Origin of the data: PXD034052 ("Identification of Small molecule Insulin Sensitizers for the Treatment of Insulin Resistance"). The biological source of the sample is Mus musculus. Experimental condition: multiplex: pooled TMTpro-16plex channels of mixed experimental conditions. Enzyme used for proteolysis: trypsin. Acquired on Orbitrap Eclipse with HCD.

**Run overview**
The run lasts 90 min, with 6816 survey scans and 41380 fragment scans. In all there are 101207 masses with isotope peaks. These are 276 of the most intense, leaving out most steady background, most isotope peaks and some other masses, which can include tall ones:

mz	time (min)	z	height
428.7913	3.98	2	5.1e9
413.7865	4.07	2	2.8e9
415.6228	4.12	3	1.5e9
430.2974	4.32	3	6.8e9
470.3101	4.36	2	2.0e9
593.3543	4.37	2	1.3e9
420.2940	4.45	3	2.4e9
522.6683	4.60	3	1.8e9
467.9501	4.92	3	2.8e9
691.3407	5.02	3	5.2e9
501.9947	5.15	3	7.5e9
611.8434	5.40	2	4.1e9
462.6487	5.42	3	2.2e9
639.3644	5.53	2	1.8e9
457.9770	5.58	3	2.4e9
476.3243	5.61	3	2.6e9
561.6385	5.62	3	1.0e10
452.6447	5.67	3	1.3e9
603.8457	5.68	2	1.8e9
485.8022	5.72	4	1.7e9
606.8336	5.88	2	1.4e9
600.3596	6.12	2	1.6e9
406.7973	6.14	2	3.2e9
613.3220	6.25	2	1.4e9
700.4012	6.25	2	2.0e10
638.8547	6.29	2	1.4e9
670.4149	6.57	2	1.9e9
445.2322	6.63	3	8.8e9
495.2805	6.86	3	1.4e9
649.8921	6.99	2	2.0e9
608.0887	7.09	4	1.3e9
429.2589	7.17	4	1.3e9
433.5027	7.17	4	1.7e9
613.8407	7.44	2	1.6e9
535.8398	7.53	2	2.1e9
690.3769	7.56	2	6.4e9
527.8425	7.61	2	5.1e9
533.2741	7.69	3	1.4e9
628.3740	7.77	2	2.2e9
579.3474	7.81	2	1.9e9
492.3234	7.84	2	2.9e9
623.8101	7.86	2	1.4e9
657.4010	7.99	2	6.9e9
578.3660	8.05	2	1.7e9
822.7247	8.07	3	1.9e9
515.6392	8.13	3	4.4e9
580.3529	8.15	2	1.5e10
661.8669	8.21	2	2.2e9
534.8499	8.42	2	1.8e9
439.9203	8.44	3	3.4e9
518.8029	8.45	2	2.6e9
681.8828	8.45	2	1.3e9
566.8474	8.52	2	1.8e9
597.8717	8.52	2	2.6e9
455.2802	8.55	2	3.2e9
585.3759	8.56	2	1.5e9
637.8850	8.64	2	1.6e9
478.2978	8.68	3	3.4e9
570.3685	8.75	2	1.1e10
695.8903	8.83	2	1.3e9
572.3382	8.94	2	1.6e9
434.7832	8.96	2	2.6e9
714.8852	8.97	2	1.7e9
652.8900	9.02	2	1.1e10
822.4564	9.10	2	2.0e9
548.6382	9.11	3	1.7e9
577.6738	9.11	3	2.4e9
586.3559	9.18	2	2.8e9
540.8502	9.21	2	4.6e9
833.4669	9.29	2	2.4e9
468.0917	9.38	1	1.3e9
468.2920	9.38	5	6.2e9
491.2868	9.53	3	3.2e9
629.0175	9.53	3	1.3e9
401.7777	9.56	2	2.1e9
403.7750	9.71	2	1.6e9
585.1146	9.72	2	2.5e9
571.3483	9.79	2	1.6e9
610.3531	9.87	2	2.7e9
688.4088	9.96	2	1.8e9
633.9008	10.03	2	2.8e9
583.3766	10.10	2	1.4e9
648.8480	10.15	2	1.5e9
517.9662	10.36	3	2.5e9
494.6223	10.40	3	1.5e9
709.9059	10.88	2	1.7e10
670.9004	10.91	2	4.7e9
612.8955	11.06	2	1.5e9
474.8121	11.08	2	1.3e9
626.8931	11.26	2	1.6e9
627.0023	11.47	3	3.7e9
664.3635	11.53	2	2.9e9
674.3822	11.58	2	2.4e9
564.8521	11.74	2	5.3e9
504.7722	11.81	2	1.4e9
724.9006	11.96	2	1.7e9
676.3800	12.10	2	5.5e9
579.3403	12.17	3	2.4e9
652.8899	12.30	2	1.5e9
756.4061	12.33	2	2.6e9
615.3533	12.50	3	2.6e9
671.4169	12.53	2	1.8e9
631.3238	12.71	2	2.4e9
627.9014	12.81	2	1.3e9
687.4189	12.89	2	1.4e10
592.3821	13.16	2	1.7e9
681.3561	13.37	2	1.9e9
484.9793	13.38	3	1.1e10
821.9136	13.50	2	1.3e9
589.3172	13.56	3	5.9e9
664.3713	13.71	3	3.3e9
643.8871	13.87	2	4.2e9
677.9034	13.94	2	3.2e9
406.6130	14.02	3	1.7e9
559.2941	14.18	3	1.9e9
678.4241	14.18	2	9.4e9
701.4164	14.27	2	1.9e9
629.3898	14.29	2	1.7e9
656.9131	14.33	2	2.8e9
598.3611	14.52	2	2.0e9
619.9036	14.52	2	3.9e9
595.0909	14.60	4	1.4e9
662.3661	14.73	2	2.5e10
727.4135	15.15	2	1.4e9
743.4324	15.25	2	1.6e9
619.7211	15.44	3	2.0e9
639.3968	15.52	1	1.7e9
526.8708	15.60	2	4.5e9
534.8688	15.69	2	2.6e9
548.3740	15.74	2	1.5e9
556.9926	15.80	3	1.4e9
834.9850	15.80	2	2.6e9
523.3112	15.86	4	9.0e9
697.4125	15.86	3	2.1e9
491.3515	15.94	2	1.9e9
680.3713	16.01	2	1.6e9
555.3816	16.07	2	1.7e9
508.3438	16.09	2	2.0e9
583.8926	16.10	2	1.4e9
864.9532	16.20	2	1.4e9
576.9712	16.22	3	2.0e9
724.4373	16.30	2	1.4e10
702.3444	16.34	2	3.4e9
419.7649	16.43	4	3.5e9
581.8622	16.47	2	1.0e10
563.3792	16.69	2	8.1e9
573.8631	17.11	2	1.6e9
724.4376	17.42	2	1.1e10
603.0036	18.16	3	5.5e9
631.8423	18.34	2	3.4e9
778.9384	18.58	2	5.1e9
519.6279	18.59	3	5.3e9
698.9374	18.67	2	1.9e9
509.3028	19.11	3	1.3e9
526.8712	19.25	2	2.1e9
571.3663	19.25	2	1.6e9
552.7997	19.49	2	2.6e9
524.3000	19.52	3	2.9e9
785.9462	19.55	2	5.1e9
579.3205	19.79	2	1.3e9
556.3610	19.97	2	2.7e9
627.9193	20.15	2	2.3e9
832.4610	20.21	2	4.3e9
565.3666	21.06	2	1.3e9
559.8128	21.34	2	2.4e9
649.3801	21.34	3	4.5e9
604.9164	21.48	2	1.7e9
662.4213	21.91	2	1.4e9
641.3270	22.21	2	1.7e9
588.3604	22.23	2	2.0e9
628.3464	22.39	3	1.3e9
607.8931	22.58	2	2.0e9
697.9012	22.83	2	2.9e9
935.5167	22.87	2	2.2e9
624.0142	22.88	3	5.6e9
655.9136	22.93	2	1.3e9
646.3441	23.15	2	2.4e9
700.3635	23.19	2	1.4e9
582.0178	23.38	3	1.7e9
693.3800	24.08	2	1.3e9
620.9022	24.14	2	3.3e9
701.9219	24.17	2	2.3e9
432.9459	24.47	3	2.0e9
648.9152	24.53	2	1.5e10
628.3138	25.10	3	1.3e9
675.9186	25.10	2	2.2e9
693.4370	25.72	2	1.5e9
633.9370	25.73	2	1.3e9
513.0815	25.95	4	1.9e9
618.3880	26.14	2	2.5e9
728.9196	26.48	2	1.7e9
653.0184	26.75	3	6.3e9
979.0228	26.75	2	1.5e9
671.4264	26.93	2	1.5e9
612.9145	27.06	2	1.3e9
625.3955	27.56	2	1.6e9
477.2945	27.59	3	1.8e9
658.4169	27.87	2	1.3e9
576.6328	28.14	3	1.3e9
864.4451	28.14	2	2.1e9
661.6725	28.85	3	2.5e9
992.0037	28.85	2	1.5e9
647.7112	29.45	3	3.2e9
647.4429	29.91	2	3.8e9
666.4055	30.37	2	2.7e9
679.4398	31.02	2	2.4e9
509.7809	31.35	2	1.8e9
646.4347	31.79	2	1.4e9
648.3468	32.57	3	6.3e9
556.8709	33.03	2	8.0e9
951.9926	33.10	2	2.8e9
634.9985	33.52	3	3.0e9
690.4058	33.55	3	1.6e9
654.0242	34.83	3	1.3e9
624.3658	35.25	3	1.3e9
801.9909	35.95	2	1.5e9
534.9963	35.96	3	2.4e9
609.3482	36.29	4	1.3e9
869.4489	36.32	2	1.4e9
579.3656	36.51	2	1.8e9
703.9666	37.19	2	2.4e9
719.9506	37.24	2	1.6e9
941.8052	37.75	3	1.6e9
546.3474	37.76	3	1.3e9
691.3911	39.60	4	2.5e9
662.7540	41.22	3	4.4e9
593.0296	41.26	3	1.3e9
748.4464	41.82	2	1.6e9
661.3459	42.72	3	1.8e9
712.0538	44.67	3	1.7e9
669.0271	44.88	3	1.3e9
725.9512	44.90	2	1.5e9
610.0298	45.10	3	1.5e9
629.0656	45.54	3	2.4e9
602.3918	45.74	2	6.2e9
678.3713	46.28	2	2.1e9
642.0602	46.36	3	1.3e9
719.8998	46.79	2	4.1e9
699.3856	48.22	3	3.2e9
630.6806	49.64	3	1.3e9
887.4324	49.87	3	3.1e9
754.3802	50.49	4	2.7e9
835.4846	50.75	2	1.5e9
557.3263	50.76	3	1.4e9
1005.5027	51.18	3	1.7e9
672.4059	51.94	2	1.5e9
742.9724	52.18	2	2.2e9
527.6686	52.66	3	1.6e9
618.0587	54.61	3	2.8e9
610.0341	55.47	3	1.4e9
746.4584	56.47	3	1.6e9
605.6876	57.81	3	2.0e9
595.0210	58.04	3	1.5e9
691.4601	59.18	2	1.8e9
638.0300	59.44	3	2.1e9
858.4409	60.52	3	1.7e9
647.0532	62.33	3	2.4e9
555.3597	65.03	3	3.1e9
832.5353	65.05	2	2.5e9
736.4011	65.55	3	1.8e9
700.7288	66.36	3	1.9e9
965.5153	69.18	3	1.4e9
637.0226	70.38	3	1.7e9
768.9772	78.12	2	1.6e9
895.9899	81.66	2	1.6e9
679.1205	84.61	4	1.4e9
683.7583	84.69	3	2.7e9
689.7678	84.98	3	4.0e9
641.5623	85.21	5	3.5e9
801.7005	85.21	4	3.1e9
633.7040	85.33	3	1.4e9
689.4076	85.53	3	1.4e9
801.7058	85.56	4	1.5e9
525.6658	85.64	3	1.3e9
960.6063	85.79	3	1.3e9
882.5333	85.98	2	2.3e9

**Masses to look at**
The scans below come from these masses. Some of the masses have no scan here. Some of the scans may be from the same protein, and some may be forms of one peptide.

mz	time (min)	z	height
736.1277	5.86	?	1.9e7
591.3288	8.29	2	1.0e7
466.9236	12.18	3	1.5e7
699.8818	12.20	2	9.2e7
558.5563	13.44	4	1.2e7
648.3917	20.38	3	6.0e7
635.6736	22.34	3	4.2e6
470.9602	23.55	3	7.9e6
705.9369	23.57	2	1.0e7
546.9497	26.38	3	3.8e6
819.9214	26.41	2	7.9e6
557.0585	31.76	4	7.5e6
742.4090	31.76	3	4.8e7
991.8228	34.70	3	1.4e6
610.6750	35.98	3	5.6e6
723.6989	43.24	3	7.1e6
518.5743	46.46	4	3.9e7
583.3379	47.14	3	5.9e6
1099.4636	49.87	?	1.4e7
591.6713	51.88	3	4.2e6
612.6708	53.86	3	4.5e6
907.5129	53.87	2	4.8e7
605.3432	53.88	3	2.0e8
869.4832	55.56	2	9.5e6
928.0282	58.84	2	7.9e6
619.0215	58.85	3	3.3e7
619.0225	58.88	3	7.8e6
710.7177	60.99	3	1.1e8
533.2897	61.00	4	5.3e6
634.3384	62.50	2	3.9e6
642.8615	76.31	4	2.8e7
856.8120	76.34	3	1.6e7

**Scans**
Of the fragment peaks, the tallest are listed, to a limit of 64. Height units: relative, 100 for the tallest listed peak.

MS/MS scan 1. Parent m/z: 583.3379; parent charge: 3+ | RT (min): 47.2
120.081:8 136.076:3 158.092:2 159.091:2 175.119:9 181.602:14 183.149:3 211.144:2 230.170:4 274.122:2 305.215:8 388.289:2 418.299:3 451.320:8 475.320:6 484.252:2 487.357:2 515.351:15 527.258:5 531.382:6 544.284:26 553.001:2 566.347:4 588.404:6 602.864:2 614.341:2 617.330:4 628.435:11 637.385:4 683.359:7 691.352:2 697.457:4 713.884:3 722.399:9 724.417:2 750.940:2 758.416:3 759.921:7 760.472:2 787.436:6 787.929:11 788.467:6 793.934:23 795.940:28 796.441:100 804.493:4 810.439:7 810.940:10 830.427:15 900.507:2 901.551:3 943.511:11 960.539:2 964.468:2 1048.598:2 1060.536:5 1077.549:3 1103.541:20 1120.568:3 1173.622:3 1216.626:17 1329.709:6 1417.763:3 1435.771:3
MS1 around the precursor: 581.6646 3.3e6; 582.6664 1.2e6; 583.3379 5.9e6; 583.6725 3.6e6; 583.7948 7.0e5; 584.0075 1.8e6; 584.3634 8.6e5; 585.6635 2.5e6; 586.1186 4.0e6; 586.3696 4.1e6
Putative IDs:
#1 (tmtpro)-PILC(cam)LFRPQSGR (very high, 99%)
Marked peaks: y1 (175.119), y5 (544.284), y8 (960.539), y9 (1120.568), y10++ (617.330), b2 (515.351), b3 (628.435), b4 (788.467), b5 (901.551), b7++ (602.864), y1-NH3 (158.092), y5-NH3 (527.258), y6-NH3 (683.359), y7-NH3 (830.427), y8-NH3 (943.511), y9-NH3 (1103.541), y10-NH3 (1216.626), y11-NH3 (1329.709), a2 (487.357), a4 (760.472), imm(F) (120.081), intact tag (305.215)

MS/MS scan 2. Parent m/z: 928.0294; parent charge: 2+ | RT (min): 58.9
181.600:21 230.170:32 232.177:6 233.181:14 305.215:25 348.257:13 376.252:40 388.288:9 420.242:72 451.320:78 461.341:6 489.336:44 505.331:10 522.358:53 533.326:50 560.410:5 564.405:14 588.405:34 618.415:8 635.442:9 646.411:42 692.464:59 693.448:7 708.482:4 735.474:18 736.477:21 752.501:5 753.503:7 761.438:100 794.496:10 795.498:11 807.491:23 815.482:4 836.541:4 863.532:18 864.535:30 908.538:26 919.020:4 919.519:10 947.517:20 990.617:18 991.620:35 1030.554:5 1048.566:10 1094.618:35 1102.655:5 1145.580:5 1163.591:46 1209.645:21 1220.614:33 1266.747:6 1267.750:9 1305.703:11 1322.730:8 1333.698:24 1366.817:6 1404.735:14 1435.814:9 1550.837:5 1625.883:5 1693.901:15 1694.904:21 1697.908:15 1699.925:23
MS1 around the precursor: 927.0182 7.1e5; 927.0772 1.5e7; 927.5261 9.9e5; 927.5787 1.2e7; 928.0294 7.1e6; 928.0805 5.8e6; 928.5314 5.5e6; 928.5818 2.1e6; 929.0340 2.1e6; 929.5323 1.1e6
Putative IDs:
#1 (tmtpro)-DLIDWTDGIAK(tmtpro) (very high, 99%)
Marked peaks: y1 (451.320), y2 (522.358), y3 (635.442), y4 (692.464), y5 (807.491), y6 (908.538), y7 (1094.618), y8 (1209.645), y9 (1322.730), y10 (1435.814), b1 (420.242), b2 (533.326), b3 (646.411), b4 (761.438), b5 (947.517), b6 (1048.566), b7 (1163.591), b8 (1220.614), b9 (1333.698), b10 (1404.735), y9-NH3 (1305.703), b6-H2O (1030.554), b7-H2O (1145.580), a2 (505.331), a3 (618.415), p-H2O++ (919.020), p-NH3++ (919.519), intact tag (305.215)

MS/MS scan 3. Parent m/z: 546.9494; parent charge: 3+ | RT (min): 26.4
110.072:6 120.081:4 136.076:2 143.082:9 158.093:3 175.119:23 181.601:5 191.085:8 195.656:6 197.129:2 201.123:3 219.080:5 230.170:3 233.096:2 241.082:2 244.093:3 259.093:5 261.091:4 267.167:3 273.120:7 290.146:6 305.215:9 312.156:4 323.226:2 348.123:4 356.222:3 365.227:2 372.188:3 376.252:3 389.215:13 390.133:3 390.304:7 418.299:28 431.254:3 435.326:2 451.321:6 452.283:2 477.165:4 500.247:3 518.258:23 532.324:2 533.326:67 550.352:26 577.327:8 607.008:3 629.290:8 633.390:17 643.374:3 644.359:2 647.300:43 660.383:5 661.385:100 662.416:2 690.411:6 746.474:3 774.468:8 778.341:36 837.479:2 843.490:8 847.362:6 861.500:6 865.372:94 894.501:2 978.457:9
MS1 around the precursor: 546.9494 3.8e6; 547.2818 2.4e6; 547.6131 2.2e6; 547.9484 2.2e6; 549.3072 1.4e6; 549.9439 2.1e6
Putative IDs:
#1 (tmtpro)-IDQISMEEVDR (very high, 99%)
Marked peaks: y1 (175.119), y2 (290.146), y3 (389.215), y4 (518.258), y5 (647.300), y6 (778.341), y7 (865.372), y8 (978.457), b1 (418.299), b2 (533.326), b3 (661.385), b4 (774.468), b5 (861.500), y1-NH3 (158.093), y2-NH3 (273.120), y3-NH3 (372.188), y4-H2O (500.247), y5-H2O (629.290), y7-H2O (847.362), b3-H2O (643.374), b3-NH3 (644.359), b5-H2O (843.490), a1 (390.304), a3 (633.390), a4 (746.474), int(SM-CO) (191.085), int(IS) (201.123), int(SM) (219.080), int(ME-CO) (233.096), int(EE-H2O) (241.082), int(DQ) (244.093), int(EE) (259.093), int(ME) (261.091), int(SME) (348.123), int(MEE) (390.133), int(SMEE) (477.165), intact tag (305.215)

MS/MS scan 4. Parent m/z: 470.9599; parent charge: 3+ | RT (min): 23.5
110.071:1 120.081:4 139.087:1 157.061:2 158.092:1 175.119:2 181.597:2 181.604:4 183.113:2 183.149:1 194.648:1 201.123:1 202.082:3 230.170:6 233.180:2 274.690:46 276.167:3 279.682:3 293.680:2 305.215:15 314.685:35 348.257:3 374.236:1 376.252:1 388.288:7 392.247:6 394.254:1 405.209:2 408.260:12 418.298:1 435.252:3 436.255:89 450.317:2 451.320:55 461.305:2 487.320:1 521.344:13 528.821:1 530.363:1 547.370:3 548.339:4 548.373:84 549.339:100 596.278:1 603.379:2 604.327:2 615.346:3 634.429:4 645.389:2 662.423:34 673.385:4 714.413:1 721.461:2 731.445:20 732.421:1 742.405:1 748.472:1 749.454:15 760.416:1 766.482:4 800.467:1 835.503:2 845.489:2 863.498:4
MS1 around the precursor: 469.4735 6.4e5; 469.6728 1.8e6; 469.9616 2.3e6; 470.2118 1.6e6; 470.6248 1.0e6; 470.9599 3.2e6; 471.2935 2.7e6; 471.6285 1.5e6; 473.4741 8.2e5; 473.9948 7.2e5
Putative IDs:
#1 (tmtpro)-MILSNPK(tmtpro) (very high, 98%)
Marked peaks: y1 (451.320), y2 (548.373), y2++ (274.690), b1 (436.255), b2 (549.339), b3 (662.423), b4 (749.454), b5 (863.498), y2-H2O (530.363), y3-NH3 (645.389), y4-NH3 (732.421), b4-H2O (731.445), b5-H2O (845.489), a1 (408.260), a2 (521.344), a3 (634.429), a4 (721.461), a5 (835.503), int(LS-H2O) (183.113), int(LS) (201.123), int(SN) (202.082), intact tag (305.215)

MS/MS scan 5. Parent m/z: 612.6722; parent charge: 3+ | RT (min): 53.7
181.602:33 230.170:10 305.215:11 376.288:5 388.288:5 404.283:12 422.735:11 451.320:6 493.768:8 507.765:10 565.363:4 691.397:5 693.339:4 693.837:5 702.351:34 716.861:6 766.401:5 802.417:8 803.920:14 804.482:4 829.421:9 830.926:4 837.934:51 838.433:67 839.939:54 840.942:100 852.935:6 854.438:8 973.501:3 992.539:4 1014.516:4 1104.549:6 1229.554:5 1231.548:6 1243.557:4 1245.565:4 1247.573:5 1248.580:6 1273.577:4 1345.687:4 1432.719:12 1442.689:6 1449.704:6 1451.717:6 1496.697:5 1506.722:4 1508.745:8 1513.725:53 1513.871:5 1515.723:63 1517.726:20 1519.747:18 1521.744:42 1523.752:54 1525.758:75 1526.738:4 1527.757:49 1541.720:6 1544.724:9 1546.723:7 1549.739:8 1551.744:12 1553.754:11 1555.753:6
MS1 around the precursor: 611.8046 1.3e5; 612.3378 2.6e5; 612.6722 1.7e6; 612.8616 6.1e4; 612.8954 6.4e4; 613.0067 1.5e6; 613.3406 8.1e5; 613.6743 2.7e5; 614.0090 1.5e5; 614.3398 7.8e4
Putative IDs:
#1 (tmtpro)-VSQLMEWANK(tmtpro) + a sodium ion in place of a proton (+21.982 Da) (site open) (low, 40%)
Marked peaks: y1 (451.320), y2 (565.363), y5 (973.501), y6 (1104.549), y8 (1345.687), y9 (1432.719), y9++ (716.861), b1 (404.283), b6 (1014.516), a1 (376.288), intact tag (305.215)

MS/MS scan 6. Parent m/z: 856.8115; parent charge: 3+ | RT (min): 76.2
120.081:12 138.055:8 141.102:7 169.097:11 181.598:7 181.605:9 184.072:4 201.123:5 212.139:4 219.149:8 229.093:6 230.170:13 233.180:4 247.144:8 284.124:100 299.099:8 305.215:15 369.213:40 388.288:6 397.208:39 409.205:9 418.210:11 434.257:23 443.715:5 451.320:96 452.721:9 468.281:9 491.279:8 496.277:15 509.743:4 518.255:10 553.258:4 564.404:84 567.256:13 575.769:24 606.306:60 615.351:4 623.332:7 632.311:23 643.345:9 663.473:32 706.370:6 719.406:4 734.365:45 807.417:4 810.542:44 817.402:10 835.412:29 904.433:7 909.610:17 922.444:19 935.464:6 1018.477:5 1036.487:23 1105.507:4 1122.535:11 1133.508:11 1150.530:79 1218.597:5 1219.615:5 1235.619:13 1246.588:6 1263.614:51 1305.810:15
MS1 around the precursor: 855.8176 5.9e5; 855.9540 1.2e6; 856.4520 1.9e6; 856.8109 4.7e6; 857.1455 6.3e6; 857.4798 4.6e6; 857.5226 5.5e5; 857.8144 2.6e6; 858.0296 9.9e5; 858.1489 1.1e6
Putative IDs:
#1 (tmtpro)-EGDQTSNNIPADIVFVLK(tmtpro) (very high, 99%)
Marked peaks: y1 (451.320), y2 (564.404), y3 (663.473), y4 (810.542), y5 (909.610), y9 (1305.810), b1 (434.257), b2 (491.279), b3 (606.306), b4 (734.365), b5 (835.412), b6 (922.444), b7 (1036.487), b8 (1150.530), b9 (1263.614), b5-H2O (817.402), b6-H2O (904.433), b7-H2O (1018.477), b8-NH3 (1133.508), b9-NH3 (1246.588), a4 (706.370), a5 (807.417), a8 (1122.535), a9 (1235.619), int(PA-CO) (141.102), int(PA) (169.097), int(VF-CO) (219.149), int(NN) (229.093), int(VF) (247.144), int(PAD) (284.124), int(IPAD) (397.208), int(PADIV) (496.277), int(PADIVF) (643.345), imm(F) (120.081), intact tag (305.215)

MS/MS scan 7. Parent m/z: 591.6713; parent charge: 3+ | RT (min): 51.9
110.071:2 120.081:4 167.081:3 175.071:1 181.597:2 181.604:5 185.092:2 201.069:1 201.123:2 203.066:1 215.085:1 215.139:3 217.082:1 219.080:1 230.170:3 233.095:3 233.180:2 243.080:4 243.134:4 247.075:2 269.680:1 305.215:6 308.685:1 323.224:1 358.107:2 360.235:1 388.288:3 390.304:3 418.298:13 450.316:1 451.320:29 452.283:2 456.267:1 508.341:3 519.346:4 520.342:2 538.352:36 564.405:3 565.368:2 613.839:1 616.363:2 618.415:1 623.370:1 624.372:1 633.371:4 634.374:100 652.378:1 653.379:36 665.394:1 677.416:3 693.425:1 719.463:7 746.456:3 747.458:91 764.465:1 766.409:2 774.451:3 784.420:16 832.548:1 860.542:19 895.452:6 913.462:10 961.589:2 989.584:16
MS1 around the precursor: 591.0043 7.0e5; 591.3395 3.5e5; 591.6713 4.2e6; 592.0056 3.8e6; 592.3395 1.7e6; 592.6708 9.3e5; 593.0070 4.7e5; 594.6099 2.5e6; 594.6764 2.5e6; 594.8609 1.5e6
Putative IDs:
#1 (tmtpro)-ITDIIEMDSK(tmtpro) (very high, 99%)
Marked peaks: y1 (451.320), y2 (538.352), y2++ (269.680), y3 (653.379), y4 (784.420), y5 (913.462), b1 (418.298), b2 (519.346), b3 (634.374), b4 (747.458), b5 (860.542), b6 (989.584), y2-H2O (520.342), y4-H2O (766.409), y5-H2O (895.452), b3-H2O (616.363), a1 (390.304), a4 (719.463), a5 (832.548), a6 (961.589), int(DS-CO) (175.071), int(DS) (203.066), int(IE-CO) (215.139), int(TD) (217.082), int(MD-CO) (219.080), int(IE) (243.134), int(MD) (247.075), intact tag (305.215)

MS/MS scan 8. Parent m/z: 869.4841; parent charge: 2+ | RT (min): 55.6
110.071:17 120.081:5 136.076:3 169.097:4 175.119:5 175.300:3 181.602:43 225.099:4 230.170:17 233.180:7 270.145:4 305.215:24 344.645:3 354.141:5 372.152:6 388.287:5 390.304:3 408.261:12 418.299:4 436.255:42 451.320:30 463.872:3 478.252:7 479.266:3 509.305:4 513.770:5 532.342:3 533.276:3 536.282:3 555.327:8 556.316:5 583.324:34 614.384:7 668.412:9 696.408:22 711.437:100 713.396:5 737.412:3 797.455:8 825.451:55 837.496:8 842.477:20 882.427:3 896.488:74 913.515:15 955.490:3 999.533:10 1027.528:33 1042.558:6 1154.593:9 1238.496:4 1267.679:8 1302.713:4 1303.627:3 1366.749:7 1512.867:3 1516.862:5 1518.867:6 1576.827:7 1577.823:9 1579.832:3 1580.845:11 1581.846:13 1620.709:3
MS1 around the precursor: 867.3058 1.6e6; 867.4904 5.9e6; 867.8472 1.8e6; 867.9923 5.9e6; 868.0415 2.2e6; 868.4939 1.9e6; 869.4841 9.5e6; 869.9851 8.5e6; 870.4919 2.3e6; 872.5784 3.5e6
Putative IDs:
#1 (tmtpro)-MFLEAMPYK(tmtpro) (very high, 99%)
Marked peaks: y1 (451.320), y2 (614.384), y3 (711.437), y4 (842.477), y5 (913.515), y6 (1042.558), y8 (1302.713), b1 (436.255), b2 (583.324), b3 (696.408), b4 (825.451), b5 (896.488), b6 (1027.528), a1 (408.261), a2 (555.327), a3 (668.412), a4 (797.455), a6 (999.533), imm(F) (120.081), imm(Y) (136.076), intact tag (305.215)

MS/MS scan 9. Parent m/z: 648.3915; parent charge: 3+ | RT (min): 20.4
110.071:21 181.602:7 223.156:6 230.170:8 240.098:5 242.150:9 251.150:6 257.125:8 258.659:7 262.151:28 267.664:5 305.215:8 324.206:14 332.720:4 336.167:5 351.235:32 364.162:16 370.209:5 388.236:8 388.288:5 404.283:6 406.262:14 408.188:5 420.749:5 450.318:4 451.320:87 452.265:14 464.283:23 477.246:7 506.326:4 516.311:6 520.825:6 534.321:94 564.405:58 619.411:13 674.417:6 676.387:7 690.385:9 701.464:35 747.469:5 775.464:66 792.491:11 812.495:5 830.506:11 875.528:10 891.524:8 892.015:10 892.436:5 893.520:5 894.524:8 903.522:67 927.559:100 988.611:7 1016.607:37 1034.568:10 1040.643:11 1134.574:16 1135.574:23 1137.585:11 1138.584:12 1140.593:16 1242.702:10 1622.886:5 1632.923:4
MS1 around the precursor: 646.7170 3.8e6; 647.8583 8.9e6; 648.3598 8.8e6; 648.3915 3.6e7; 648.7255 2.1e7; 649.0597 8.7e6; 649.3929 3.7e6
Putative IDs:
#1 (tmtpro)-TQIQQLPEHIK(tmtpro) (very high, 99%)
Marked peaks: y1 (451.320), y2 (564.405), y3 (701.464), y3++ (351.235), y4 (830.506), y5 (927.559), y5++ (464.283), y6 (1040.643), y6++ (520.825), b1 (406.262), b2 (534.321), b4 (775.464), b5 (903.522), b6 (1016.607), b8 (1242.702), b9++ (690.385), y4-H2O (812.495), b2-H2O (516.311), a2 (506.326), a3 (619.411), a4 (747.469), a5 (875.528), a6 (988.611), int(HI-CO) (223.156), int(QI) (242.150), int(HI) (251.150), int(QQ) (257.125), int(PEH) (364.162), int(QIQ) (370.209), int(LPEH) (477.246), imm(H) (110.071), intact tag (305.215)

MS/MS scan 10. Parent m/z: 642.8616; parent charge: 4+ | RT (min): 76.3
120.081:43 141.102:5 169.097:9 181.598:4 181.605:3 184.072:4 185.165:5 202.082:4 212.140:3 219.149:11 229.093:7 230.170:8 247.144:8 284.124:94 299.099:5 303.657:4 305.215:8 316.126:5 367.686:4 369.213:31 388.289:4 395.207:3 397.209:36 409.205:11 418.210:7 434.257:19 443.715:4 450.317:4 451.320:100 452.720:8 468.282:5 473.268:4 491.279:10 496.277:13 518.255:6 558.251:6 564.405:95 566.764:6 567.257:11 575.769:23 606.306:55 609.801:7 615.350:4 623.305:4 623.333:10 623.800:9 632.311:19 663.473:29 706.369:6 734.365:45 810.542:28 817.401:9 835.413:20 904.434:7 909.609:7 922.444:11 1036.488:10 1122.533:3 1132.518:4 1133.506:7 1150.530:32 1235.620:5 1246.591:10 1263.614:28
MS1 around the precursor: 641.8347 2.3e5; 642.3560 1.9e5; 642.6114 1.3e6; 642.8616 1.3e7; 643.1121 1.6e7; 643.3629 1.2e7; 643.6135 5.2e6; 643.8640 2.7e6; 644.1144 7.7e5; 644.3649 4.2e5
Same neutral mass as scan 6, at another charge and at about the same time. Shared peaks include that scan's b7, b8, b9, y1, y2, y3, y4 and y5.
Putative IDs:
#1 (tmtpro)-EGDQTSNNIPADIVFVLK(tmtpro) (very high, 99%)
Marked peaks: y1 (451.320), y2 (564.405), y3 (663.473), y4 (810.542), y5 (909.609), b1 (434.257), b2 (491.279), b3 (606.306), b4 (734.365), b5 (835.413), b6 (922.444), b7 (1036.488), b8 (1150.530), b9 (1263.614), b2-H2O (473.268), b5-H2O (817.401), b6-H2O (904.434), b8-H2O (1132.518), b8-NH3 (1133.506), b9-NH3 (1246.591), a4 (706.369), a8 (1122.533), a9 (1235.620), int(PA-CO) (141.102), int(PA) (169.097), int(SN-H2O) (184.072), int(SN) (202.082), int(VF-CO) (219.149), int(NN) (229.093), int(VF) (247.144), int(PAD) (284.124), int(SNN) (316.126), int(IPAD) (397.209), int(PADIV) (496.277), imm(F) (120.081), intact tag (305.215)

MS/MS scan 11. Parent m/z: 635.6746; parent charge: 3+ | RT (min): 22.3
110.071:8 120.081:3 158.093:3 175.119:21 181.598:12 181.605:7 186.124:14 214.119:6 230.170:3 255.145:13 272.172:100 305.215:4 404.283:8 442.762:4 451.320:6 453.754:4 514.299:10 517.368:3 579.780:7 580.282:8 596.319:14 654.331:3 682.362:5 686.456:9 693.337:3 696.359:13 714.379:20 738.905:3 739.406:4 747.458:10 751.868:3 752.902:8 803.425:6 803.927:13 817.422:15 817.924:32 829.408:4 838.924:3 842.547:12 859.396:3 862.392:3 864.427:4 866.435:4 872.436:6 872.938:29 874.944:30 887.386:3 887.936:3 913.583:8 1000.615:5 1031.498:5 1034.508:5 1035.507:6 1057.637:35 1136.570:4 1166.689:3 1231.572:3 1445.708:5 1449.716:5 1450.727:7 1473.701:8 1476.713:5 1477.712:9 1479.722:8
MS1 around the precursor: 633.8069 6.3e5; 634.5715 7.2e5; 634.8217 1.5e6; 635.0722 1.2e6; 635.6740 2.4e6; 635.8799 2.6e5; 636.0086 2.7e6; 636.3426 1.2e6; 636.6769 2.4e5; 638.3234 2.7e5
Putative IDs:
#1 (tmtpro)-VLTEHVADAELEPR + a sodium ion in place of a proton (+21.982 Da) (site open) (high, 90%)
Marked peaks: y1 (175.119), y2 (272.172), y4 (514.299), y6 (714.379), y10++ (579.780), b1 (404.283), b2 (517.368), b4 (747.458), b5++ (442.762), b8++ (596.319), b10++ (696.359), b11++ (752.902), b12++ (817.422), y1-NH3 (158.093), y2-NH3 (255.145), imm(H) (110.071), intact tag (305.215), y10++ isotope (580.282)

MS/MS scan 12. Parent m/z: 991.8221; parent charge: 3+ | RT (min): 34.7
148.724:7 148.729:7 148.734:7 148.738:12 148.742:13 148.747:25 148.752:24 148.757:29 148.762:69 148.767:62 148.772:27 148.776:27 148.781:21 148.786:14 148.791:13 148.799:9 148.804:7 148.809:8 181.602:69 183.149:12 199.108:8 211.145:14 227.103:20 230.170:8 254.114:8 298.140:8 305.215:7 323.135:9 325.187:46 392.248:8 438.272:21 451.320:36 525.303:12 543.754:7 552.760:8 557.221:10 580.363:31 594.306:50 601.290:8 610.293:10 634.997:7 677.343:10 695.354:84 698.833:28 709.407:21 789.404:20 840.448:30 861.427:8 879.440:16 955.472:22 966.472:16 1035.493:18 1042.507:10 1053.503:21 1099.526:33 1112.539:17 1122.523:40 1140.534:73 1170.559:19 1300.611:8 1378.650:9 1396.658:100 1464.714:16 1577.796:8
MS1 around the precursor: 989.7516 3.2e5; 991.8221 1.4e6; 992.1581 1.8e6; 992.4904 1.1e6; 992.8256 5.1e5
Putative IDs:
#1 (tmtpro)-SSDTPSSSSPLNLPEAGSDMEEK(tmtpro) (very high, 99%)
Marked peaks: y1 (451.320), y2 (580.363), y3 (709.407), y4 (840.448), y5 (955.472), y6 (1042.507), y7 (1099.526), y8 (1170.559), y10 (1396.658), y10++ (698.833), b1 (392.248), b3 (594.306), b4 (695.354), b6 (879.440), b7 (966.472), b8 (1053.503), b9 (1140.534), b12 (1464.714), b13 (1577.796), y10-H2O (1378.650), b4-H2O (677.343), b6-H2O (861.427), b8-H2O (1035.493), b9-H2O (1122.523), a9 (1112.539), int(PL-CO) (183.149), int(TP) (199.108), int(PL) (211.145), int(PE) (227.103), int(PEA) (298.140), int(PLN) (325.187), int(PLNL) (438.272), int(PEAGSD) (557.221), intact tag (305.215)

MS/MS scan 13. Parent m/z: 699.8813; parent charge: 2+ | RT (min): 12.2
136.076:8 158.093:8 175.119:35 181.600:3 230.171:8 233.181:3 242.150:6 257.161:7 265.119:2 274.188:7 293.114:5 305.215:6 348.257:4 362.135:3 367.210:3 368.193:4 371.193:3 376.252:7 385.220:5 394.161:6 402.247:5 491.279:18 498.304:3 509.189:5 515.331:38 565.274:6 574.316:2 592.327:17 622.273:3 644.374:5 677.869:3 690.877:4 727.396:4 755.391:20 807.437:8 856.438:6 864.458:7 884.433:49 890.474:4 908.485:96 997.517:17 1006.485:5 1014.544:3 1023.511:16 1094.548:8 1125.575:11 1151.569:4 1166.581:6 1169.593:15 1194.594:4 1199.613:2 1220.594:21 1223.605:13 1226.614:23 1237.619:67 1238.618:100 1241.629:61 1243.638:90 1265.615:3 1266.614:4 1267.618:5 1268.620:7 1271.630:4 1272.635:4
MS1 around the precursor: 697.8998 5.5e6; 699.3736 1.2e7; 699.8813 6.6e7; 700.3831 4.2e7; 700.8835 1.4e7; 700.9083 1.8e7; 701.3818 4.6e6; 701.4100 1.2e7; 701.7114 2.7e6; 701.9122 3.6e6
Putative IDs:
#1 (tmtpro)-ADTYELQVR (very high, 99%)
Marked peaks: y1 (175.119), y2 (274.188), y3 (402.247), y4 (515.331), y5 (644.374), y6 (807.437), y7 (908.485), y8 (1023.511), b1 (376.252), b2 (491.279), b3 (592.327), b4 (755.391), b5 (884.433), b6 (997.517), b7 (1125.575), y1-NH3 (158.093), y2-NH3 (257.161), y3-NH3 (385.220), y4-NH3 (498.304), y7-H2O (890.474), y8-NH3 (1006.485), b3-H2O (574.316), a1 (348.257), a4 (727.396), a5 (856.438), p-H2O++ (690.877), int(LQ) (242.150), int(TY) (265.119), int(YE) (293.114), int(ELQ) (371.193), int(TYE) (394.161), int(DTYE) (509.189), imm(Y) (136.076), intact tag (305.215)

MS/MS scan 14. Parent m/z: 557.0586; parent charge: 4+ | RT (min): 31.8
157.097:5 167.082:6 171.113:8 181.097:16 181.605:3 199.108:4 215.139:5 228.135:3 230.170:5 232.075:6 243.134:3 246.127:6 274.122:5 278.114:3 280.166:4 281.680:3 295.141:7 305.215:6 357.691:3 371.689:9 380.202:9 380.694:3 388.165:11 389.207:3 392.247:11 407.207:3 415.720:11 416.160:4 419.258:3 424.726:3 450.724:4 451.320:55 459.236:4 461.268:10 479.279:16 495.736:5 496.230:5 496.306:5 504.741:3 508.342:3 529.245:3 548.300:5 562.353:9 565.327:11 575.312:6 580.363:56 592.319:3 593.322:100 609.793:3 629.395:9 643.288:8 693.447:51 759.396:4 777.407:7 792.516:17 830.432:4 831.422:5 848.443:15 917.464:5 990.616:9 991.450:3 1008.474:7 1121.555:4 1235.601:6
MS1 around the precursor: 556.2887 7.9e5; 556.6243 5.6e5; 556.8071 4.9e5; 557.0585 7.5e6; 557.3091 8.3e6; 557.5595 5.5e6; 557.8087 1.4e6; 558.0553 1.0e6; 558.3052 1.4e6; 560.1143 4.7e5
Putative IDs:
#1 (tmtpro)-SSNPSAC(cam)LNPTVLEK(tmtpro) (very high, 99%)
Marked peaks: y1 (451.320), y2 (580.363), y3 (693.447), y4 (792.516), y6 (990.616), b1 (392.247), b2 (479.279), b3 (593.322), b5 (777.407), b6 (848.443), b7 (1008.474), b8 (1121.555), b9 (1235.601), y2-H2O (562.353), y2-H2O++ (281.680), b2-H2O (461.268), b3-H2O (575.312), b5-H2O (759.396), b6-H2O (830.432), b6-NH3 (831.422), b7-NH3 (991.450), a3 (565.327), int(PT-CO) (171.113), int(PT-H2O) (181.097), int(PT) (199.108), int(LE-CO) (215.139), int(LN) (228.135), int(AC(cam)) (232.075), int(LE) (243.134), int(C(cam)L-CO) (246.127), int(C(cam)L) (274.122), int(C(cam)LN) (388.165), int(PSAC(cam)) (416.160), int(PSAC(cam)L) (529.245), int(PSAC(cam)LN) (643.288), intact tag (305.215)

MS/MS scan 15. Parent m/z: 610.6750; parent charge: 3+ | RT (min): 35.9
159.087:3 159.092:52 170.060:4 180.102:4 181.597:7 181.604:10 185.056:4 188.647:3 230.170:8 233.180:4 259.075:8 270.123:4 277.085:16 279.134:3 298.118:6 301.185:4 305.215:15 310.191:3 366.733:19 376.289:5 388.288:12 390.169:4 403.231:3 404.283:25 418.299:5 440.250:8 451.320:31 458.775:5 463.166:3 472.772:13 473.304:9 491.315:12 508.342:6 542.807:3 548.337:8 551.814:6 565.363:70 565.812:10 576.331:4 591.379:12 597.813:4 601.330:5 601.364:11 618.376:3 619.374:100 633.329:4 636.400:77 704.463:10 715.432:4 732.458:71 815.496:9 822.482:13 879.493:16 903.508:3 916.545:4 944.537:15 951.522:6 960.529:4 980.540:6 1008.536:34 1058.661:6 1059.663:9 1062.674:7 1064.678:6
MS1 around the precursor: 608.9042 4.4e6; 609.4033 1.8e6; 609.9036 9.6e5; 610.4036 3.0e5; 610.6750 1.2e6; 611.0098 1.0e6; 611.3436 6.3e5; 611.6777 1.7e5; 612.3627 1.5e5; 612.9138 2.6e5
Putative IDs:
#1 (tmtpro)-VSQLM(ox)EWANK(tmtpro) (very high, 99%)
Marked peaks: y1 (451.320), y2 (565.363), y3 (636.400), y4 (822.482), y5 (951.522), b1 (404.283), b2 (491.315), b3 (619.374), b4 (732.458), b5 (879.493), b6 (1008.536), y2-NH3 (548.337), y3-NH3++ (310.191), y4-NH3++ (403.231), y7-NH3++ (597.813), b2-H2O (473.304), b3-H2O (601.364), b4-NH3 (715.432), b5-CH4SO (815.496), b6-CH4SO (944.537), a1 (376.289), a3 (591.379), a4 (704.463), a6 (980.540), int(M(ox)E-H2O) (259.075), int(M(ox)E) (277.085), int(LM(ox)E) (390.169), int(M(ox)EW) (463.166), imm(W) (159.092), intact tag (305.215)

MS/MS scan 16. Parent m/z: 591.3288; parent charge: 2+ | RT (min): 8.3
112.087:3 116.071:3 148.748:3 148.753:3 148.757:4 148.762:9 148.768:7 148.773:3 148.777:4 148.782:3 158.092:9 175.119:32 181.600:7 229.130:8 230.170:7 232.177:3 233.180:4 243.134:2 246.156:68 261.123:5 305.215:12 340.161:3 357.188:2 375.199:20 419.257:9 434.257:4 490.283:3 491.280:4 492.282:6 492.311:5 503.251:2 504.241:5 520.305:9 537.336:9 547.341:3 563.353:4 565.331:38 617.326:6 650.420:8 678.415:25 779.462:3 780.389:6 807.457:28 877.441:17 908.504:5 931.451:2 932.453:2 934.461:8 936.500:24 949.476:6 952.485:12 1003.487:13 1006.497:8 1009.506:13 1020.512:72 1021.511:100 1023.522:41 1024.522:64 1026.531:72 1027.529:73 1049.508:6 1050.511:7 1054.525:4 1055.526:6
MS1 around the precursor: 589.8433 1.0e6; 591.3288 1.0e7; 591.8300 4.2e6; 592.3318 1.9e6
Putative IDs:
#1 (tmtpro)-PYIEEAR (very high, 99%)
Marked peaks: y1 (175.119), y2 (246.156), y3 (375.199), y4 (504.241), y5 (617.326), y6 (780.389), b2 (565.331), b3 (678.415), b4 (807.457), b5 (936.500), y1-NH3 (158.092), y2-NH3 (229.130), y3-H2O (357.188), a2 (537.336), a3 (650.420), a4 (779.462), a5 (908.504), imm(R-NH3) (112.087), intact tag (305.215)

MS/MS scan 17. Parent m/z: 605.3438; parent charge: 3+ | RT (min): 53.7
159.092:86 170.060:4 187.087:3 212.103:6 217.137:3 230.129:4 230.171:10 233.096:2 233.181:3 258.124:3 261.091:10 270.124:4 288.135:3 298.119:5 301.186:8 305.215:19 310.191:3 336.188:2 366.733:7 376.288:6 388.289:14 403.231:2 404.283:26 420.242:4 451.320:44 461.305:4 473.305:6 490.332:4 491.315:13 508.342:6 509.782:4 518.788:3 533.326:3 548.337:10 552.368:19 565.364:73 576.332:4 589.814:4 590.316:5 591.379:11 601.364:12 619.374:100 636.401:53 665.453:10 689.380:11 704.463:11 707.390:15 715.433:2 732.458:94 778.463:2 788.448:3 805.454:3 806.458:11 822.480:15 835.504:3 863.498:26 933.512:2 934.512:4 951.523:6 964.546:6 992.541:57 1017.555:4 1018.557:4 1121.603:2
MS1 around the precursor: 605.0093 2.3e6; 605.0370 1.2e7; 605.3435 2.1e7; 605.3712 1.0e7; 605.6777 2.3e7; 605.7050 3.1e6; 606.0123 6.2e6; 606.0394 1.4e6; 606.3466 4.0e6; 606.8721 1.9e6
Compared with scan 15, the neutral mass is about 15.99 Da lighter. Shared peaks include that scan's b2, b3, b4, y1, y2, y3, y4 and y5. Moved by the same mass: scan 15's b5 to 863.498, b6 to 992.541.
Putative IDs:
#1 (tmtpro)-VSQLMEWANK(tmtpro) (very high, 99%)
Marked peaks: y1 (451.320), y2 (565.364), y3 (636.401), y4 (822.480), y5 (951.523), b1 (404.283), b2 (491.315), b3 (619.374), b4 (732.458), b5 (863.498), b6 (992.541), y2-NH3 (548.337), y3-NH3++ (310.191), y4-NH3 (805.454), y4-NH3++ (403.231), y5-H2O (933.512), y7-NH3++ (589.814), b2-H2O (473.305), b3-H2O (601.364), b4-NH3 (715.433), a1 (376.288), a3 (591.379), a4 (704.463), a5 (835.504), a6 (964.546), int(WA-CO) (230.129), int(ME-CO) (233.096), int(WA) (258.124), int(ME) (261.091), imm(W) (159.092), intact tag (305.215), y7-NH3++ isotope (590.316)
Apparently also in the isolation window: (tmtpro)-DLSSVQTLLTK(tmtpro), 3+, precursor 605.04. Ions: b2 (533.326), y2 (552.368), y3 (665.453), b4 (707.390), b5 (806.458), b6 (934.512)

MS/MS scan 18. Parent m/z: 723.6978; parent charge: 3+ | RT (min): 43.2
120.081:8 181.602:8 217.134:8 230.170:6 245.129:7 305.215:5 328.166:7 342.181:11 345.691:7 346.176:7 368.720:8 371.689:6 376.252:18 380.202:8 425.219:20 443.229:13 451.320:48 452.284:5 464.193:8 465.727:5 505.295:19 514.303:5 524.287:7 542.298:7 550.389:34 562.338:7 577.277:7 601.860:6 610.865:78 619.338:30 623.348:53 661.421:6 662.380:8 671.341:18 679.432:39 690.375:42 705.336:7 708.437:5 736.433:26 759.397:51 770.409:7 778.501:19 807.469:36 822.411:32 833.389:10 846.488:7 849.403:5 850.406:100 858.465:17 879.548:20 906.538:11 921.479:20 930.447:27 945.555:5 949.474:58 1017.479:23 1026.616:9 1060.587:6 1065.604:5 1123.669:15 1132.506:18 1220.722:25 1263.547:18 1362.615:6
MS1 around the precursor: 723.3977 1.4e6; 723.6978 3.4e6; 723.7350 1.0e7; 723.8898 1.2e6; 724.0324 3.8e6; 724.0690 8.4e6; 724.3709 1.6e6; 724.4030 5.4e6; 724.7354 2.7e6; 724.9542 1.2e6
Putative IDs:
#1 (tmtpro)-FGNLAVMDSPQQIC(cam)ER (very high, 99%)
Marked peaks: y3 (464.193), y4 (577.277), y5 (705.336), y6 (833.389), y7 (930.447), y7++ (465.727), y8 (1017.479), y9 (1132.506), y10 (1263.547), y11 (1362.615), b1 (452.284), b3 (623.348), b4 (736.433), b5 (807.469), b6 (906.538), y15-H2O++ (850.406), a4 (708.437), imm(F) (120.081), intact tag (305.215)

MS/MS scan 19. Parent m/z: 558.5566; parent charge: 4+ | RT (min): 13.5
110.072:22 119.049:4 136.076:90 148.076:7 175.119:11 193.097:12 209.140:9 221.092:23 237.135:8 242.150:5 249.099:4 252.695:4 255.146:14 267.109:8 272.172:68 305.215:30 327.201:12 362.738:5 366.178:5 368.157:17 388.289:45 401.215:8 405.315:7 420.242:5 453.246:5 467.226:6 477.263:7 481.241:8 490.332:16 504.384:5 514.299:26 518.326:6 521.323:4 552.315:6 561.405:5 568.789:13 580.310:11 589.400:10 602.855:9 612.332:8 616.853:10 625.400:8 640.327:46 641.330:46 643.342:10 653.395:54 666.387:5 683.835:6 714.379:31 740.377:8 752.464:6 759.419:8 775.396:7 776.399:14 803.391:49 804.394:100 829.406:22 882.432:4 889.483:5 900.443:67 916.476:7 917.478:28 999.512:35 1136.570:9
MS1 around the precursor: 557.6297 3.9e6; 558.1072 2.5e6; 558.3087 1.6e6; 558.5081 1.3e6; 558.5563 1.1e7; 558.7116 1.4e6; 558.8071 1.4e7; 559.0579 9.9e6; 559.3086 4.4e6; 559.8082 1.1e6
Relative to scan 11, the neutral mass is about 326.20 Da heavier. Shared peaks include scan 11's y1, y2, y4 and y6. Moved by the same mass, divided by the ion's charge: scan 11's b8++ to 759.419 (b11++ here).
Putative IDs:
#1 YGK(tmtpro)VLTEHVADAELEPR (very high, 99%)
Marked peaks: y1 (175.119), y2 (272.172), y3 (401.215), y4 (514.299), y5 (643.342), y6 (714.379), y7 (829.406), y8 (900.443), y9 (999.512), y10 (1136.570), y10++ (568.789), y12++ (683.835), y13++ (740.377), b2 (221.092), b3 (653.395), b3++ (327.201), b4 (752.464), b8++ (616.853), b9++ (666.387), b11++ (759.419), y2-NH3 (255.146), y8-H2O (882.432), a2 (193.097), a3 (625.400), int(HV-CO) (209.140), int(HV) (237.135), int(EH-H2O) (249.099), int(EH) (267.109), int(EHV) (366.178), int(TEH) (368.157), int(TEHV) (467.226), int(LTEH) (481.241), int(GK(tmtpro)) (490.332), int(GK(tmtpro)V) (589.400), imm(H) (110.072), imm(Y) (136.076), intact tag (305.215)

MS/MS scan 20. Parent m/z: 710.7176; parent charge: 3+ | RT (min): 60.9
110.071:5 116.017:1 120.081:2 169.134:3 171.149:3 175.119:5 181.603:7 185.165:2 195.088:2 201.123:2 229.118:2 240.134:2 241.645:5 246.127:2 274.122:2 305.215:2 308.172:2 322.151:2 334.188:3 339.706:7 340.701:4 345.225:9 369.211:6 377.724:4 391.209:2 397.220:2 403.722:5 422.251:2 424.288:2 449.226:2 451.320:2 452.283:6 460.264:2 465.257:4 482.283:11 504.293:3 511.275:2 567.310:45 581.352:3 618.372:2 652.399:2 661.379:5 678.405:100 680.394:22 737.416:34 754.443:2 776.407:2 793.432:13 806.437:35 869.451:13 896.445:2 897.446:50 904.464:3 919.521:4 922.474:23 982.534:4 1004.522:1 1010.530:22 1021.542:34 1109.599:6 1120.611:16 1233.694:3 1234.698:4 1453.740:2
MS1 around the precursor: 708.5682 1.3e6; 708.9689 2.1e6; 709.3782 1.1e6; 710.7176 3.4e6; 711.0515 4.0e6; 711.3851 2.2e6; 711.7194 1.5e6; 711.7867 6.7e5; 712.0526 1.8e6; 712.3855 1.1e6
Putative IDs:
#1 (tmtpro)-FDIGC(cam)LVVEDPVHGIR (very high, 99%)
Marked peaks: y1 (175.119), y3 (345.225), y4 (482.283), y4++ (241.645), y5 (581.352), y6 (678.405), y6++ (339.706), y7 (793.432), y7++ (397.220), y8 (922.474), y9 (1021.542), y9++ (511.275), y10 (1120.611), y11 (1233.694), b1 (452.283), b2 (567.310), b3 (680.394), b4 (737.416), b5 (897.446), b6 (1010.530), b7 (1109.599), y4-NH3 (465.257), y6-NH3 (661.379), y7-NH3 (776.407), y8-H2O (904.464), y9-NH3 (1004.522), a1 (424.288), a3 (652.399), a5 (869.451), a6 (982.534), int(HG) (195.088), int(DI-CO) (201.123), int(DI) (229.118), int(C(cam)L-CO) (246.127), int(C(cam)L) (274.122), int(HGI) (308.172), int(PVH) (334.188), int(PVHG) (391.209), int(PVHGI) (504.293), imm(H) (110.071), imm(F) (120.081), intact tag (305.215), y11 isotope (1234.698)

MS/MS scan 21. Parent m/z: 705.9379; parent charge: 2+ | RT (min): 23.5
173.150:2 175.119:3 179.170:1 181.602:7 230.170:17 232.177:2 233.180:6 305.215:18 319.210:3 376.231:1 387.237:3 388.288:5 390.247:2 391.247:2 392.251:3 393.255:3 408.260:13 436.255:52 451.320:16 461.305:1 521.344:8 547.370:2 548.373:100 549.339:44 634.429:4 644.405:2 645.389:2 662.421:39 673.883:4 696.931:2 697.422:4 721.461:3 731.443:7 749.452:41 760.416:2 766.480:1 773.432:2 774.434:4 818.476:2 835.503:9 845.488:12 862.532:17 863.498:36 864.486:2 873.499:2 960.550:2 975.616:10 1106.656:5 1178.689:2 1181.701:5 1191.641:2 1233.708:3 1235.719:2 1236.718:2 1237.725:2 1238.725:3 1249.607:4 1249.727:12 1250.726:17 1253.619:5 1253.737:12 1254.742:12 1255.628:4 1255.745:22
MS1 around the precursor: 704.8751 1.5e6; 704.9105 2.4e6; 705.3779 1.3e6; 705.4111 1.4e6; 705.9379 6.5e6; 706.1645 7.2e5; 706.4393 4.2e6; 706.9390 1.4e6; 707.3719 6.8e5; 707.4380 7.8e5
The same neutral mass as scan 4, at another charge and at about the same time. Recurring here: that scan's b1, b2, b3, b4, b5, y1 and y2.
Putative IDs:
#1 (tmtpro)-MILSNPK(tmtpro) (high, 95%)
Marked peaks: y1 (451.320), y2 (548.373), y5 (862.532), y6 (975.616), b1 (436.255), b2 (549.339), b3 (662.421), b4 (749.452), b5 (863.498), b6 (960.550), y3-H2O (644.405), y3-NH3 (645.389), b4-H2O (731.443), b5-H2O (845.488), a1 (408.260), a2 (521.344), a3 (634.429), a4 (721.461), a5 (835.503), p-H2O++ (696.931), p-NH3++ (697.422), intact tag (305.215)

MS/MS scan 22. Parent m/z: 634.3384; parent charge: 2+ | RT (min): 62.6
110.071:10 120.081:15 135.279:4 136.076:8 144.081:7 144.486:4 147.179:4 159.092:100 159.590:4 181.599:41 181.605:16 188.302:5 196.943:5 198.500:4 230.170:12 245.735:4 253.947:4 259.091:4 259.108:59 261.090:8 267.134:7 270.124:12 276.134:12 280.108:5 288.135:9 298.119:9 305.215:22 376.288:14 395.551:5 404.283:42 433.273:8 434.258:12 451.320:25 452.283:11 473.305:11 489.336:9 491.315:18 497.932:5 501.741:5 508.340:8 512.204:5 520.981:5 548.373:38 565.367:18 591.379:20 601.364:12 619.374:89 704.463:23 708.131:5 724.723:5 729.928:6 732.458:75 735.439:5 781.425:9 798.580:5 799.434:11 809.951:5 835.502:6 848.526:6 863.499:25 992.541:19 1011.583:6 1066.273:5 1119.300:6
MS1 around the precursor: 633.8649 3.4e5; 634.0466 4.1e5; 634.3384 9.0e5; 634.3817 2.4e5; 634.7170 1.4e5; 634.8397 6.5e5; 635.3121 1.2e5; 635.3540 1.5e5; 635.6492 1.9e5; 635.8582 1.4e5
Compared with scan 17, this peptide measures about 546.35 Da lighter. Shared peaks include that scan's b1, b2, b3, b4, b5 and b6. Moved by the same mass: that scan's y4 to 276.134 (y2 here).
Putative IDs:
#1 (tmtpro)-VSQLMEWA (very high, 98%)
Marked peaks: y2 (276.134), b1 (404.283), b2 (491.315), b3 (619.374), b4 (732.458), b5 (863.499), b6 (992.541), b2-H2O (473.305), b3-H2O (601.364), a1 (376.288), a3 (591.379), a4 (704.463), a5 (835.502), int(ME) (261.090), imm(W) (159.092), intact tag (305.215)

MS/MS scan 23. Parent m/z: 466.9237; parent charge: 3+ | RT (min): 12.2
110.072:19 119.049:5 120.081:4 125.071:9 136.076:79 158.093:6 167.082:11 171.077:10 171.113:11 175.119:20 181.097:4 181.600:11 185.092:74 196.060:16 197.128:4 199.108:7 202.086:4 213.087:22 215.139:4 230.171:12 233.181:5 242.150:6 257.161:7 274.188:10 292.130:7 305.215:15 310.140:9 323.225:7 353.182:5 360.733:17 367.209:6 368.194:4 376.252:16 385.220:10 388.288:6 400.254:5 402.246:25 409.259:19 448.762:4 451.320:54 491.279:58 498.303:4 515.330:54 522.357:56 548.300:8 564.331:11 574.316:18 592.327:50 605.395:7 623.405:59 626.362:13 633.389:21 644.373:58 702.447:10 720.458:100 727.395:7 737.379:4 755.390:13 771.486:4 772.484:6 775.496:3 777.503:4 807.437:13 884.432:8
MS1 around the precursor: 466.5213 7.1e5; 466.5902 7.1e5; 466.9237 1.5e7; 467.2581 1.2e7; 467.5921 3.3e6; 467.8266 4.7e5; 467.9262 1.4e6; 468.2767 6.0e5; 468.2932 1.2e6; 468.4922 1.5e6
Same neutral mass as scan 13, at another charge and at about the same time. Recurring here: scan 13's b4, b5, y1, y2, y3, y4, y5 and y6.
Putative IDs:
#1 (tmtpro)-ADTYELQVR (very high, 99%)
Marked peaks: y1 (175.119), y2 (274.188), y3 (402.246), y4 (515.330), y5 (644.373), y6 (807.437), b1 (376.252), b2 (491.279), b3 (592.327), b4 (755.390), b5 (884.432), y1-NH3 (158.093), y2-NH3 (257.161), y3-NH3 (385.220), y4-NH3 (498.303), y5-H2O (626.362), b3-H2O (574.316), b4-H2O (737.379), a3 (564.331), a4 (727.395), int(LQ) (242.150), imm(Y) (136.076), intact tag (305.215)

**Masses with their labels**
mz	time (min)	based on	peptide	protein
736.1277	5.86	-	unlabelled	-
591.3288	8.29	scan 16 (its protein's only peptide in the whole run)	(tmtpro)-PYIEEAR	Cmbl (rests on one peptide)
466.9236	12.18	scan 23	(tmtpro)-ADTYELQVR	Magt1
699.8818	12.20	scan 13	(tmtpro)-ADTYELQVR	Magt1
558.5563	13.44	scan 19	YGK(tmtpro)VLTEHVADAELEPR	Dnph1
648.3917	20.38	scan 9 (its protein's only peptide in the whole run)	(tmtpro)-TQIQQLPEHIK(tmtpro)	Mrps10 (rests on one peptide)
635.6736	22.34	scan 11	(tmtpro)-VLTEHVADAELEPR plus a sodium ion in place of a proton (+21.982 Da), site not determined	Dnph1
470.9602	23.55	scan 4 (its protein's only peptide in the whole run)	(tmtpro)-MILSNPK(tmtpro)	Naa16 (rests on one peptide)
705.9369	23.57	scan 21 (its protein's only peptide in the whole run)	(tmtpro)-MILSNPK(tmtpro)	Naa16 (rests on one peptide)
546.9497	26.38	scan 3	(tmtpro)-IDQISMEEVDR	Drg2
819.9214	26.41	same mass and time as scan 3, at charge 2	(tmtpro)-IDQISMEEVDR	Drg2
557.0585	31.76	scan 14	(tmtpro)-SSNPSAC(cam)LNPTVLEK(tmtpro)	Dnph1
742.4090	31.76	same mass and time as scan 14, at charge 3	(tmtpro)-SSNPSAC(cam)LNPTVLEK(tmtpro)	Dnph1
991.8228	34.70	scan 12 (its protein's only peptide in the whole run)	(tmtpro)-SSDTPSSSSPLNLPEAGSDMEEK(tmtpro)	Cracd (rests on one peptide)
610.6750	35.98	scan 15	(tmtpro)-VSQLM(ox)EWANK(tmtpro)	Magt1
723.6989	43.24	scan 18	(tmtpro)-FGNLAVMDSPQQIC(cam)ER	Psmd5
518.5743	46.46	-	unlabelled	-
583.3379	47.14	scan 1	(tmtpro)-PILC(cam)LFRPQSGR	Dnph1
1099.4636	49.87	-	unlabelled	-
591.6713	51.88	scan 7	(tmtpro)-ITDIIEMDSK(tmtpro)	Rabgef1
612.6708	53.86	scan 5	(tmtpro)-VSQLMEWANK(tmtpro) with a sodium ion in place of a proton (+21.982 Da); the site is not settled (only a guess)	Magt1, if the peptide is right
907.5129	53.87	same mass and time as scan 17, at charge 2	(tmtpro)-VSQLMEWANK(tmtpro)	Magt1
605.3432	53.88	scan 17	(tmtpro)-VSQLMEWANK(tmtpro)	Magt1
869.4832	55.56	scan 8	(tmtpro)-MFLEAMPYK(tmtpro)	Rabgef1
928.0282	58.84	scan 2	(tmtpro)-DLIDWTDGIAK(tmtpro)	Rabgef1
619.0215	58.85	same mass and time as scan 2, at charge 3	(tmtpro)-DLIDWTDGIAK(tmtpro)	Rabgef1
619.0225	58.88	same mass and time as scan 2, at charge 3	(tmtpro)-DLIDWTDGIAK(tmtpro)	Rabgef1
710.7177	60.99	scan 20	(tmtpro)-FDIGC(cam)LVVEDPVHGIR	Prrc1
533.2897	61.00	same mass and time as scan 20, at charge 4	(tmtpro)-FDIGC(cam)LVVEDPVHGIR	Prrc1
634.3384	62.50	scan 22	(tmtpro)-VSQLMEWA	Magt1
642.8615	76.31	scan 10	(tmtpro)-EGDQTSNNIPADIVFVLK(tmtpro)	Dnajb1
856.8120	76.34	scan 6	(tmtpro)-EGDQTSNNIPADIVFVLK(tmtpro)	Dnajb1

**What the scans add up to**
- Scans 1, 11, 14 and 19: 4 peptides of 5-hydroxymethyl-dUMP N-hydrolase (Dnph1, Q80VJ3). These scans cover residues 38-54, 103-114 and 158-172 of its 173 residues.
- Scans 2, 7 and 8: 3 peptides of Rab5 GDP/GTP exchange factor (Rabgef1, Q9JM13). These scans cover residues 162-170, 272-281 and 437-447 of its 491 residues.
- Scans 13, 15, 17, 22 and 23: 3 peptides of Dolichyl-diphosphooligosaccharide--protein glycosyltransferase subunit MAGT1 (Magt1, Q9CQY5). These scans cover residues 41-50 and 151-159 of its 335 residues. Scan 5 may belong here too.